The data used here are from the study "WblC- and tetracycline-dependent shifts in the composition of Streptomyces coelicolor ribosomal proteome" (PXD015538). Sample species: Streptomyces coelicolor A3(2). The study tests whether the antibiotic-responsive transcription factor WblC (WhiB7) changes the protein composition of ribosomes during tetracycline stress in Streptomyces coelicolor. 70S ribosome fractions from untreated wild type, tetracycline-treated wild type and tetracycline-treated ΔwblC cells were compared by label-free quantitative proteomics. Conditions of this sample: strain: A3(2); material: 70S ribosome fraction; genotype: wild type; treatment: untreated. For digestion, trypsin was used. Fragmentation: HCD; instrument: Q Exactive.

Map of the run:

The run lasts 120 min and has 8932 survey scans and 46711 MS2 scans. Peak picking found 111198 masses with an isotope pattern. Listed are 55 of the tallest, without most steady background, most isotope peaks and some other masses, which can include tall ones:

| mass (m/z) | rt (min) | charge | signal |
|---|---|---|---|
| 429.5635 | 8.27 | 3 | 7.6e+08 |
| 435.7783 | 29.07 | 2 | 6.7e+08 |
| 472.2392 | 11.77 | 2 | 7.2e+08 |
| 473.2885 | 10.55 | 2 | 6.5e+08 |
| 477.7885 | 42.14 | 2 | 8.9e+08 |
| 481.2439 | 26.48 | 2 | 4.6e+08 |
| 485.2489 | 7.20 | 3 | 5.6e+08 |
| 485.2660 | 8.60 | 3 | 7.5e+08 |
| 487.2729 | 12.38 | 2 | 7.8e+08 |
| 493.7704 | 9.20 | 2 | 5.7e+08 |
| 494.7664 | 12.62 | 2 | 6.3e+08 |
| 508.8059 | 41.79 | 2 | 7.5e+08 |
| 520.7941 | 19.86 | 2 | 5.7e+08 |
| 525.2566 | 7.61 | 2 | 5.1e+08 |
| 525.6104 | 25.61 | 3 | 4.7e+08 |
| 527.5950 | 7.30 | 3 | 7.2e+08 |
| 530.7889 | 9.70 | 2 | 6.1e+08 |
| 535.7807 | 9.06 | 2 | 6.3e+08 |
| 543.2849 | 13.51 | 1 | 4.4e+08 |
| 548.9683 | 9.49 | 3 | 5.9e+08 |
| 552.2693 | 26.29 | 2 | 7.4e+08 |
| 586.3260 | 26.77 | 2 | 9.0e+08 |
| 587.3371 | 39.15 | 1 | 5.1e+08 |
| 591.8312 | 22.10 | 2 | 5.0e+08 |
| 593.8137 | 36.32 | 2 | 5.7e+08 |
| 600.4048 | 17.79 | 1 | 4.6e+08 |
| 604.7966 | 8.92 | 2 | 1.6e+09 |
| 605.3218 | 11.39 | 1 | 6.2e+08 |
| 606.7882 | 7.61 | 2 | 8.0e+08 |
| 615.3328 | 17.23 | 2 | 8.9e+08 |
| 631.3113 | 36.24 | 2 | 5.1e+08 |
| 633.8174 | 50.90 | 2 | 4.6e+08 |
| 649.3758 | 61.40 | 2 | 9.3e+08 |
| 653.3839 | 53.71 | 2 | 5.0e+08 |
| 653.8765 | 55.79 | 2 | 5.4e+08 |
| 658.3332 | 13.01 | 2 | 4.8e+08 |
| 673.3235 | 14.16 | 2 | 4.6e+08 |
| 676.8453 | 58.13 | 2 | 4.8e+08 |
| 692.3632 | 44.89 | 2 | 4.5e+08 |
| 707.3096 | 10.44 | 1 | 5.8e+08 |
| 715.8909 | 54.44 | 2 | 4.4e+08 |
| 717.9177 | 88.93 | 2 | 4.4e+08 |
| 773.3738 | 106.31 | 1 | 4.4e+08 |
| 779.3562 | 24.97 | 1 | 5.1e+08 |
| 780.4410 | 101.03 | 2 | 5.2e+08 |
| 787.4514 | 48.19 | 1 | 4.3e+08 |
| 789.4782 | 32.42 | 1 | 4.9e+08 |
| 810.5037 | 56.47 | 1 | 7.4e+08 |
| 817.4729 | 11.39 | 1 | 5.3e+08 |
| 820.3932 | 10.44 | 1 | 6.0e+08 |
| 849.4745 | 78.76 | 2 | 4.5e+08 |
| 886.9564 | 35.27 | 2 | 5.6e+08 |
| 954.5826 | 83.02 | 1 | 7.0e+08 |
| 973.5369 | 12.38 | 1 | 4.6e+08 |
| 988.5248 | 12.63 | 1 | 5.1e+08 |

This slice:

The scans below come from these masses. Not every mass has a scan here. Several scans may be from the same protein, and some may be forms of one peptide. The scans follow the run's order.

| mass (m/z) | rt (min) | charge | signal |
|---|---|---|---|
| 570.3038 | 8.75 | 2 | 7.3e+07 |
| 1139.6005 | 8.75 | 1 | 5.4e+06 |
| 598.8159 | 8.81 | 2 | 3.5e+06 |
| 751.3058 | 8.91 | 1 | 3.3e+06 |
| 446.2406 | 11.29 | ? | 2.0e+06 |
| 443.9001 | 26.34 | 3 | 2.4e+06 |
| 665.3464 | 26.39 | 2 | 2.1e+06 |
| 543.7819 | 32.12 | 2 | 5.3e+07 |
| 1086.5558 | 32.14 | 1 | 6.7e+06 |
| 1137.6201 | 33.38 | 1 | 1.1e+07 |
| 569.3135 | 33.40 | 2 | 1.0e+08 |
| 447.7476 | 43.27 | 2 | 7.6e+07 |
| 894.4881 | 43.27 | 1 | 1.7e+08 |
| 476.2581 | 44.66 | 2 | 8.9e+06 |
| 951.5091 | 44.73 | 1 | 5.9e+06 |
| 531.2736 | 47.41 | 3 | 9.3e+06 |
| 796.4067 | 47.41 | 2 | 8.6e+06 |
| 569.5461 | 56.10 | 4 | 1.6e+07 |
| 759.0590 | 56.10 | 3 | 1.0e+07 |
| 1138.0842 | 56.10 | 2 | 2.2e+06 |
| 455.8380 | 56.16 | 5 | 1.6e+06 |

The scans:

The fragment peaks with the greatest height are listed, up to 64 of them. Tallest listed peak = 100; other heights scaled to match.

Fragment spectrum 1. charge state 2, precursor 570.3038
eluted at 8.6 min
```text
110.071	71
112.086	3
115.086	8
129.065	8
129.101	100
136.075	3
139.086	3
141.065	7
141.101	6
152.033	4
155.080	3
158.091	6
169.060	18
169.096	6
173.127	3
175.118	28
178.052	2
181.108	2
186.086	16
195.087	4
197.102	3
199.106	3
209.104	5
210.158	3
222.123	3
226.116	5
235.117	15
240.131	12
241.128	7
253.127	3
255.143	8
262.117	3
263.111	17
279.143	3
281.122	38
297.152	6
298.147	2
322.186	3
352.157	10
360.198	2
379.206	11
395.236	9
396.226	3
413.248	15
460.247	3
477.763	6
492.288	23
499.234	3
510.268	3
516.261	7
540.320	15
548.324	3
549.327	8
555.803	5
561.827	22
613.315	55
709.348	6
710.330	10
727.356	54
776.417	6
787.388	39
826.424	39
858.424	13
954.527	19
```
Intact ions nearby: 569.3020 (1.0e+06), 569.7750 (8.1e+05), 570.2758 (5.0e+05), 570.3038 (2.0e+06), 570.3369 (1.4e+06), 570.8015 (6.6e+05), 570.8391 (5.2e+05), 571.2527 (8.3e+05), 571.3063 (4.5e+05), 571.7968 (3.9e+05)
Peak labels: 110.071 immonium H | 112.086 immonium R-NH3 | 158.091 a_2 | 169.060 b_2-NH3 | 175.118 y_1 | 186.086 b_2 | 195.087 int. HG | 235.117 int. PH | 255.143 b_5-H2O^2+ | 297.152 b_3-NH3 | 322.186 y_2 | 379.206 y_3 | 395.236 b_4-H2O | 396.226 b_4-NH3 | 413.248 b_4 | 477.763 y_8^2+ | 499.234 y_4-NH3 | 510.268 b_5-NH3 | 516.261 y_4 | 613.315 y_5 | 710.330 y_6-NH3 | 727.356 y_6 | 826.424 y_7 | 954.527 y_8
Peptide: GQKVNPHGFR
Reliability: high
Source protein: Small ribosomal subunit protein uS3 (rpsC, Q9L0D4)

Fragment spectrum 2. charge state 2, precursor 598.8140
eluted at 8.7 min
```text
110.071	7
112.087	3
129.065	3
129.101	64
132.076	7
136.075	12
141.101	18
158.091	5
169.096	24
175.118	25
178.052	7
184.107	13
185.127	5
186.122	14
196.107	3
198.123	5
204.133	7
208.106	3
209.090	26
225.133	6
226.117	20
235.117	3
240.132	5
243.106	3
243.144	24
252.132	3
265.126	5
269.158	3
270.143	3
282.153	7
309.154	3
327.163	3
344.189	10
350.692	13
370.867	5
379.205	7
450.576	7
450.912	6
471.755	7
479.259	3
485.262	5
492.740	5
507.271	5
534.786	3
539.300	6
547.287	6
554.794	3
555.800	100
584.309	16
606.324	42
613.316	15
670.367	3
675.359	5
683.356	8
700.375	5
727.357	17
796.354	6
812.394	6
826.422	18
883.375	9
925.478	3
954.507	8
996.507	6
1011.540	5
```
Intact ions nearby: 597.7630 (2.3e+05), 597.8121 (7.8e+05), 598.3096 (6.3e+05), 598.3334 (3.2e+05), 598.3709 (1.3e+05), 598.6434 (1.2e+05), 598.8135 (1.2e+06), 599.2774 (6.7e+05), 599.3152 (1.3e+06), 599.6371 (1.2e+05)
Against scan 1, the neutral mass is about 57.02 Da heavier. Shared peaks include that scan's y_1, y_3, y_5, y_6 and y_7. Moved by the same mass: that scan's b_2 to 243.106.
Peak labels: 110.071 immonium H | 112.087 immonium R-NH3 | 158.091 y_1-NH3 | 175.118 y_1 | 243.106 b_2 | 379.205 y_3 | 584.309 b_5 | 613.316 y_5 | 727.357 y_6 | 826.422 y_7
Peptide: (cam)-GQKVNPHGFR
Reliability: medium
Alternative assignments: GQK(cam)VNPHGFR - very low
Source protein: Small ribosomal subunit protein uS3 (rpsC, Q9L0D4), if the peptide is right

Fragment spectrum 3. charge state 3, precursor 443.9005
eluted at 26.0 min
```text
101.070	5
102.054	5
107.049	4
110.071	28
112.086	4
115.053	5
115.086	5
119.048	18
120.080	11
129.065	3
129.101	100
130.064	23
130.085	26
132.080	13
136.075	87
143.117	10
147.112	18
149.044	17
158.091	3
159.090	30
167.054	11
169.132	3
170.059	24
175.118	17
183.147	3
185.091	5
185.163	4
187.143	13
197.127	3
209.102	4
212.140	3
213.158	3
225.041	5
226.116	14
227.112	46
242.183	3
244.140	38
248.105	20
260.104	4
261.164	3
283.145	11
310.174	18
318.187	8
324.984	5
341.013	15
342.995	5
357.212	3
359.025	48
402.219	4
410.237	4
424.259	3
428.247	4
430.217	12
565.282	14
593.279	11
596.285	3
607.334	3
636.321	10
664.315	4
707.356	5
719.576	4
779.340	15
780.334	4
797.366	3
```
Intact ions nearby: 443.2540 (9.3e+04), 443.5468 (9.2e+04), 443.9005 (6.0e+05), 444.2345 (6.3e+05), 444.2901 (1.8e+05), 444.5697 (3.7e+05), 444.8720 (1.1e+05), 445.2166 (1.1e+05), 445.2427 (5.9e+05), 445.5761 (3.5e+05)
Peak labels: 112.086 immonium R-NH3 | 129.101 y_1-H2O | 130.085 y_1-NH3 | 136.075 immonium Y | 147.112 y_1 | 159.090 immonium W | 227.112 b_2-NH3 | 244.140 b_2 | 310.174 y_2 | 357.212 int. DKL | 402.219 a_3 | 428.247 int. ADKL | 430.217 b_3 | 565.282 a_4 | 593.279 b_4 | 636.321 a_5 | 664.315 b_5 | 779.340 b_6
Peptide: SRWYADKLYK
Reliability: high
Source protein: Small ribosomal subunit protein uS3 (rpsC, Q9L0D4)

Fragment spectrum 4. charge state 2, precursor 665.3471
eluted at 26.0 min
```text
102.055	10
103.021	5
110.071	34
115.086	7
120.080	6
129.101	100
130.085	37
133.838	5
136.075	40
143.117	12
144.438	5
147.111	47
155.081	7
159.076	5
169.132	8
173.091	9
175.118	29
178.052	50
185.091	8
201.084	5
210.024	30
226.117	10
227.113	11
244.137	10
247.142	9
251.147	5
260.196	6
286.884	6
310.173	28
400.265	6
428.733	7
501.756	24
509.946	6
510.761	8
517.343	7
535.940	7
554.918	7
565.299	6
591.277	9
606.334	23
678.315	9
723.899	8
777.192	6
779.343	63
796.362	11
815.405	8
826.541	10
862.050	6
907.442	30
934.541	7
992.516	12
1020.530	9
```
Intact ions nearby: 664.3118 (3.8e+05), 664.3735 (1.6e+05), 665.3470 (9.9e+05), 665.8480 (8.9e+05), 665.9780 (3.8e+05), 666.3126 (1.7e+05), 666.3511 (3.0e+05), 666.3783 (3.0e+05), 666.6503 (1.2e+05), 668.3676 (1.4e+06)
Same neutral mass as scan 3, in a different charge state and at about the same time. The peaks in common include that scan's b_2, b_6, y_1 and y_2.
Peak labels: 129.101 y_1-H2O | 130.085 y_1-NH3 | 136.075 immonium Y | 147.111 y_1 | 227.113 b_2-NH3 | 244.137 b_2 | 310.173 y_2 | 501.756 b_8-H2O^2+ | 510.761 b_8^2+ | 779.343 b_6 | 907.442 b_7 | 992.516 a_8 | 1020.530 b_8
Peptide: SRWYADKLYK
Reliability: high
Source protein: Small ribosomal subunit protein uS3 (rpsC, Q9L0D4)

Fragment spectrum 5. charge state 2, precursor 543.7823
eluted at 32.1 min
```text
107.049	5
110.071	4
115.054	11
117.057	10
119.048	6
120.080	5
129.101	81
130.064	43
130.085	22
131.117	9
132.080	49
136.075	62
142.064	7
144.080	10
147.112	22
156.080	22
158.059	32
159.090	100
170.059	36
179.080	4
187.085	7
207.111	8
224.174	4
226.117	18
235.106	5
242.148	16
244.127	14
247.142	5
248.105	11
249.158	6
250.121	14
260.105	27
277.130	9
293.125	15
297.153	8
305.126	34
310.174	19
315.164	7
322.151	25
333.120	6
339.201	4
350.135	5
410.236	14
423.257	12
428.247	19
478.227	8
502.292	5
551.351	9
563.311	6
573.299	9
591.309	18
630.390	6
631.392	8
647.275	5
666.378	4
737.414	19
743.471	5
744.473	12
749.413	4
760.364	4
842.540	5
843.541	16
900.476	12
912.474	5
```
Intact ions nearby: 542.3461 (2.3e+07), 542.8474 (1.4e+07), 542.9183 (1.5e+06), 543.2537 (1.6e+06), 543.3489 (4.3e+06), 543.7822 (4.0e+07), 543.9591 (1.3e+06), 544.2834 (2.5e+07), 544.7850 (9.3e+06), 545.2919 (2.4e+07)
Peak labels: 129.101 y_1-H2O | 130.085 y_1-NH3 | 136.075 immonium Y | 147.112 y_1 | 159.090 immonium W | 310.174 y_2 | 315.164 int. ADK | 322.151 a_2 | 350.135 int. YAD | 423.257 y_3 | 428.247 int. ADKL | 478.227 int. YADK | 551.351 y_4 | 647.275 b_5-NH3 | 666.378 y_5 | 737.414 y_6 | 760.364 b_6-NH3 | 900.476 y_7
Peptide: WYADKLYK
Reliability: high
Source protein: Small ribosomal subunit protein uS3 (rpsC, Q9L0D4)

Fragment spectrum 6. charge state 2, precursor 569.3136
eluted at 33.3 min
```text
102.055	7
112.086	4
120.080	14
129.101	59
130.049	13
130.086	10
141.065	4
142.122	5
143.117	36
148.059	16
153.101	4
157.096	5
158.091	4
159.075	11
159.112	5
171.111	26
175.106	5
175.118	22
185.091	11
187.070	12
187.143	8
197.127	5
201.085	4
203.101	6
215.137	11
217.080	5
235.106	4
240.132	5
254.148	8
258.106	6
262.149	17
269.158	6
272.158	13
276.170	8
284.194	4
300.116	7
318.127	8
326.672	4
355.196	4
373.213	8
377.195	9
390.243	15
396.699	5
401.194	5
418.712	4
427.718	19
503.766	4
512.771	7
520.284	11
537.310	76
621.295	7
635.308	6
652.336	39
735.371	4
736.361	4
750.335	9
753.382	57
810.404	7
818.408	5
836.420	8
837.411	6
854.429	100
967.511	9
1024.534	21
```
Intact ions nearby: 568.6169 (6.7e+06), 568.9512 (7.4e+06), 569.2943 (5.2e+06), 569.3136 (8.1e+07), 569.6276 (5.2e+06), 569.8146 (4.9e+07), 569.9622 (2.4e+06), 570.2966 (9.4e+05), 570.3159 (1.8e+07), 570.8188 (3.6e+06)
Peak labels: 112.086 immonium R-NH3 | 120.080 immonium F | 143.117 a_2 | 153.101 b_2-H2O | 158.091 y_1-NH3 | 171.111 b_2 | 175.106 int. TT-CO | 175.118 y_1 | 185.091 int. TT-H2O | 187.143 int. IT-CO | 197.127 int. IT-H2O | 203.101 int. TT | 215.137 int. IT | 217.080 int. TD | 254.148 int. GIT-H2O | 262.149 y_2 | 272.158 int. GIT | 276.170 int. FK | 284.194 b_3 | 300.116 int. TTD-H2O | 318.127 int. TTD | 326.672 y_5^2+ | 373.213 y_3-NH3 | 377.195 y_6^2+ | 390.243 y_3 | 418.712 y_7-H2O^2+ | 427.718 y_7^2+ | 503.766 y_9-H2O^2+ | 512.771 y_9^2+ | 520.284 y_4-NH3 | 537.310 y_4 | 635.308 y_5-NH3 | 652.336 y_5 | 735.371 y_6-H2O | 736.361 y_6-NH3 | 753.382 y_6 | 836.420 y_7-H2O | 837.411 y_7-NH3 | 854.429 y_7 | 967.511 y_8 | 1024.534 y_9
Peptide: LGITTDFKSR
Reliability: high
Source protein: Small ribosomal subunit protein uS3 (rpsC, Q9L0D4)

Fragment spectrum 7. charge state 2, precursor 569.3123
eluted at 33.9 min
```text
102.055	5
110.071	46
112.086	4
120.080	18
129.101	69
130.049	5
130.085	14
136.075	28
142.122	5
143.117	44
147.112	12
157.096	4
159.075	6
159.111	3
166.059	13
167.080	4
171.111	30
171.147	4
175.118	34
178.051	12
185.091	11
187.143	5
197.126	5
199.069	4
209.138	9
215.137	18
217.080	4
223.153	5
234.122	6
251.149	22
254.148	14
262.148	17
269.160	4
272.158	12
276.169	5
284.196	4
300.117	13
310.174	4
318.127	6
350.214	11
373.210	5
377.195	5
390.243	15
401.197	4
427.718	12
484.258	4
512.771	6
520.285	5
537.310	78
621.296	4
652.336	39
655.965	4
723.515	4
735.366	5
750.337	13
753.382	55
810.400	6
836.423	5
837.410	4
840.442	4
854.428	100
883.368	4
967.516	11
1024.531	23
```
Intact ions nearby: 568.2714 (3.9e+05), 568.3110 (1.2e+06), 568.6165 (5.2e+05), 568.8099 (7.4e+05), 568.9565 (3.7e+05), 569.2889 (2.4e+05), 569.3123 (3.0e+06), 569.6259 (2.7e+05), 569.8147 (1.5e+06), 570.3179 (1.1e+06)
The same precursor as scan 6. The peaks in common include that scan's y_5, y_6, y_6^2+, y_7, y_7^2+, y_8, y_9 and y_9^2+.
Peak labels: 112.086 immonium R-NH3 | 120.080 immonium F | 143.117 a_2 | 171.111 b_2 | 175.118 y_1 | 187.143 int. IT-CO | 197.126 int. IT-H2O | 199.069 int. TD-H2O | 215.137 int. IT | 217.080 int. TD | 254.148 int. GIT-H2O | 262.148 y_2 | 272.158 int. GIT | 276.169 int. FK | 284.196 b_3 | 300.117 int. TTD-H2O | 318.127 int. TTD | 377.195 y_6^2+ | 390.243 y_3 | 427.718 y_7^2+ | 484.258 y_8^2+ | 512.771 y_9^2+ | 520.285 y_4-NH3 | 537.310 y_4 | 652.336 y_5 | 735.366 y_6-H2O | 753.382 y_6 | 836.423 y_7-H2O | 837.410 y_7-NH3 | 854.428 y_7 | 967.516 y_8 | 1024.531 y_9
Peptide: LGITTDFKSR
Reliability: high
Source protein: Small ribosomal subunit protein uS3 (rpsC, Q9L0D4)

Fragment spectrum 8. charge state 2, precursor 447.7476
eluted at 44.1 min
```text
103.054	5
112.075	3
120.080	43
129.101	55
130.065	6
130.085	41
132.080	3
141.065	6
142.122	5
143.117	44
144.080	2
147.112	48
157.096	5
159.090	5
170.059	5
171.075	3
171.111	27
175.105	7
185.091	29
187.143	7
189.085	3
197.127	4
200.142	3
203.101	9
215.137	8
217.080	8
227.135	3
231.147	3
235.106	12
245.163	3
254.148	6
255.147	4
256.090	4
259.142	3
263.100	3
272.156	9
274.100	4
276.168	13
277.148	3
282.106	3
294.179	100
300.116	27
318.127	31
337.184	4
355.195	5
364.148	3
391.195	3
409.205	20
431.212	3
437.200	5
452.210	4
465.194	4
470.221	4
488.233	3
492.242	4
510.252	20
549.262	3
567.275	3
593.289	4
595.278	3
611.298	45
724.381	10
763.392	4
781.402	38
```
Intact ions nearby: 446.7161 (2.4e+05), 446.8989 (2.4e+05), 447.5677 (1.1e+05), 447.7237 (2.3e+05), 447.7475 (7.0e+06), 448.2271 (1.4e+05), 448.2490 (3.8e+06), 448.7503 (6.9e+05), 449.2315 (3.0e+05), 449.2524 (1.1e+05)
Compared with scan 7, this peptide measures about 243.13 Da lighter. The peaks in common include that scan's b_2. Shifted by that mass: scan 7's y_3 to 147.112 (y_1 here), y_4 to 294.179 (y_2 here), y_5 to 409.205 (y_3 here), y_6 to 510.252 (y_4 here), y_7 to 611.298 (y_5 here).
Peak labels: 120.080 immonium F | 129.101 y_1-H2O | 130.085 y_1-NH3 | 143.117 a_2 | 147.112 y_1 | 171.111 b_2 | 175.105 int. TT-CO | 185.091 int. TT-H2O | 187.143 int. IT-CO | 189.085 int. TD-CO | 197.127 int. IT-H2O | 203.101 int. TT | 215.137 int. IT | 217.080 int. TD | 235.106 int. DF-CO | 254.148 int. GIT-H2O | 263.100 int. DF | 272.156 int. GIT | 276.168 y_2-H2O | 294.179 y_2 | 300.116 int. TTD-H2O | 318.127 int. TTD | 364.148 int. TDF | 391.195 y_3-H2O | 409.205 y_3 | 431.212 int. ITTD | 465.194 int. TTDF | 492.242 y_4-H2O | 510.252 y_4 | 593.289 y_5-H2O | 611.298 y_5 | 724.381 y_6 | 763.392 y_7-H2O | 781.402 y_7
Peptide: LGITTDFK
Reliability: high
Source protein: Small ribosomal subunit protein uS3 (rpsC, Q9L0D4)

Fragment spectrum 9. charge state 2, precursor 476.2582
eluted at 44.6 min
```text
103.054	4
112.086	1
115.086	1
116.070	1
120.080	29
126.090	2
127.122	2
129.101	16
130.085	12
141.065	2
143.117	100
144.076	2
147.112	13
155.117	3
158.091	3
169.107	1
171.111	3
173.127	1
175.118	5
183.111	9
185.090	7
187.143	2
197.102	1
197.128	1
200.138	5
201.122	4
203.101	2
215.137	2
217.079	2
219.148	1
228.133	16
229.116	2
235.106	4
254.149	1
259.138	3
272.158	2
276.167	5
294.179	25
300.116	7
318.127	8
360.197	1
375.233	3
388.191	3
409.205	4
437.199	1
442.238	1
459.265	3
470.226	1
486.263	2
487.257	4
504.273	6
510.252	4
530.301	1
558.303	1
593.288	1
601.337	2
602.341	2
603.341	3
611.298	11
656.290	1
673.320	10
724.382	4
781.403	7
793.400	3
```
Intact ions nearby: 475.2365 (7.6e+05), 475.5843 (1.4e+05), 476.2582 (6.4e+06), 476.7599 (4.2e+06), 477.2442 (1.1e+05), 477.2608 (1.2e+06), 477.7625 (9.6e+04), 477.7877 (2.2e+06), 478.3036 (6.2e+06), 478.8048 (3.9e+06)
Compared with scan 8, the neutral mass is about 57.02 Da heavier. Recurring here: that scan's y_1, y_2, y_3, y_4, y_5, y_6 and y_7. Moved by the same mass: scan 8's b_2 to 228.133.
Peak labels: 120.080 immonium F | 129.101 y_1-H2O | 130.085 y_1-NH3 | 143.117 a_1 | 147.112 y_1 | 171.111 b_1 | 185.090 int. TT-H2O | 187.143 int. IT-CO | 197.128 int. IT-H2O | 200.138 a_2 | 203.101 int. TT | 215.137 int. IT | 217.079 int. TD | 228.133 b_2 | 254.149 int. GIT-H2O | 272.158 int. GIT | 276.167 y_2-H2O | 294.179 y_2 | 300.116 int. TTD-H2O | 318.127 int. TTD | 409.205 y_3 | 510.252 y_4 | 593.288 y_5-H2O | 611.298 y_5 | 724.382 y_6 | 781.403 y_7
Peptide: (cam)-LGITTDFK
Reliability: fairly high
Source protein: Small ribosomal subunit protein uS3 (rpsC, Q9L0D4)

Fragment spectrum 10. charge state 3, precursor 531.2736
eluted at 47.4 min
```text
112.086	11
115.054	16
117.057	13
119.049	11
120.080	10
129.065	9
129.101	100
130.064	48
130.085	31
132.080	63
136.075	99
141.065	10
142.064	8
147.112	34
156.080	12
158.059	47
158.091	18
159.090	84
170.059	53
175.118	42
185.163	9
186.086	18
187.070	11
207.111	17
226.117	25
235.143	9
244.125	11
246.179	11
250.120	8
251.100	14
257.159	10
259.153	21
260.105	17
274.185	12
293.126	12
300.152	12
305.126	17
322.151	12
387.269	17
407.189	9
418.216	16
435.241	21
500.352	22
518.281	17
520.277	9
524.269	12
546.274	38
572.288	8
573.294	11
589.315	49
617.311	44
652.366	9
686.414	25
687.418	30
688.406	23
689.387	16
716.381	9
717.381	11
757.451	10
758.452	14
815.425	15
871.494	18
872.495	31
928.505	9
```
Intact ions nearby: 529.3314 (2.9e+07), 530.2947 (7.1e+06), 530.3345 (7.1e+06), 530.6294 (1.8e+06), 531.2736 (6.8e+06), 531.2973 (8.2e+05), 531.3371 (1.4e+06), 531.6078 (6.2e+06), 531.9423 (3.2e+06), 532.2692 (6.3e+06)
Compared with scan 5, this peptide measures about 505.25 Da heavier. Shared peaks include scan 5's y_1. Shifted by that mass: that scan's y_2 to 815.425 (y_6 here), y_3 to 928.505 (y_7 here).
Peak labels: 129.101 y_1-H2O | 130.085 y_1-NH3 | 136.075 immonium Y | 147.112 y_1 | 159.090 immonium W | 246.179 y_2 | 322.151 a_2 | 407.189 int. YKD | 520.277 int. DKLY | 524.269 y_4 | 652.366 y_5 | 815.425 y_6 | 928.505 y_7
Peptide: WYADKLYKDYVK
Reliability: high
Source protein: Small ribosomal subunit protein uS3 (rpsC, Q9L0D4)

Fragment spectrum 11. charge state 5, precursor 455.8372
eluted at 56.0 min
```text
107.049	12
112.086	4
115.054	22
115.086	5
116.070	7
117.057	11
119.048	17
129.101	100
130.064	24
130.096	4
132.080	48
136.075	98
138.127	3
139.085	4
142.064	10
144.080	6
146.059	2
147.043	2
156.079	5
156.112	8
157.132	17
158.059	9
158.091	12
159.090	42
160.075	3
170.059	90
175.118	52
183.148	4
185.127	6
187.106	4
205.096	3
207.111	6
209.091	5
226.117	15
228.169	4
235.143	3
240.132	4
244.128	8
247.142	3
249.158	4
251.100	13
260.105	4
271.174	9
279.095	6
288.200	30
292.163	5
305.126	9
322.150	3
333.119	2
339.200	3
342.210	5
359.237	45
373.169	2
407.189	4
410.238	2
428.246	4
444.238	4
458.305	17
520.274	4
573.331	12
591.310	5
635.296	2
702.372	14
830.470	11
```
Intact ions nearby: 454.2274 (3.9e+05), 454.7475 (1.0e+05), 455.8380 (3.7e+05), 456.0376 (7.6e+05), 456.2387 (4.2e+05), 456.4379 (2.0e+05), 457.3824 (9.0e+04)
Peak labels: 112.086 immonium R-NH3 | 136.075 immonium Y | 158.091 y_1-NH3 | 159.090 immonium W | 175.118 y_1 | 271.174 y_2-NH3 | 288.200 y_2 | 322.150 a_2 | 342.210 y_3-NH3 | 359.237 y_3 | 373.169 int. KED | 407.189 int. YKD | 428.246 int. ADKL | 458.305 y_4 | 520.274 int. DKLY | 573.331 y_5 | 702.372 y_6 | 830.470 y_7
Peptide: WYADKLYKDYVKEDVAIR
Reliability: fairly high
Source protein: Small ribosomal subunit protein uS3 (rpsC, Q9L0D4)

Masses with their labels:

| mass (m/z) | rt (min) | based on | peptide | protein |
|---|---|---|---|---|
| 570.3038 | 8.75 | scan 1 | GQKVNPHGFR | rpsC |
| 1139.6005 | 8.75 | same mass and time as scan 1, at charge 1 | GQKVNPHGFR | rpsC |
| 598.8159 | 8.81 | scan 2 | (cam)-GQKVNPHGFR (uncertain) | rpsC, if the peptide is right |
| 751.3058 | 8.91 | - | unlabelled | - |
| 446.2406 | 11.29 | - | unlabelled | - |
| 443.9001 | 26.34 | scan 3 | SRWYADKLYK | rpsC |
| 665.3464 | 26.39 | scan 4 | SRWYADKLYK | rpsC |
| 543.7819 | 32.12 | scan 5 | WYADKLYK | rpsC |
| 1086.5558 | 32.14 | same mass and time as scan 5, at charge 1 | WYADKLYK | rpsC |
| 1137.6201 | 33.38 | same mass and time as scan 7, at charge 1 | LGITTDFKSR | rpsC |
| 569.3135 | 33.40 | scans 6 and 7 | LGITTDFKSR | rpsC |
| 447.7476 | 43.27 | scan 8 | LGITTDFK | rpsC |
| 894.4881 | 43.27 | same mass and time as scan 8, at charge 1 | LGITTDFK | rpsC |
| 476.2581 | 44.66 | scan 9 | (cam)-LGITTDFK | rpsC |
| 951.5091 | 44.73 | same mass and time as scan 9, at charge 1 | (cam)-LGITTDFK | rpsC |
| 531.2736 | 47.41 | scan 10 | WYADKLYKDYVK | rpsC |
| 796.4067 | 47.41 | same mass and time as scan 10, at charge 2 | WYADKLYKDYVK | rpsC |
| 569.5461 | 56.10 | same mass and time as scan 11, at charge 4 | WYADKLYKDYVKEDVAIR | rpsC |
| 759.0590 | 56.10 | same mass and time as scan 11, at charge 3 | WYADKLYKDYVKEDVAIR | rpsC |
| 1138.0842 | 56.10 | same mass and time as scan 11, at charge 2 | WYADKLYKDYVKEDVAIR | rpsC |
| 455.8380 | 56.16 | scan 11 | WYADKLYKDYVKEDVAIR | rpsC |

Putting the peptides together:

- Scans 1, 3, 4, 5, 6, 7, 8, 9, 10 and 11: 7 peptides of Small ribosomal subunit protein uS3 (rpsC, Q9L0D4). These scans cover residues 2-39 of its 277 residues. Scan 2 may belong here too.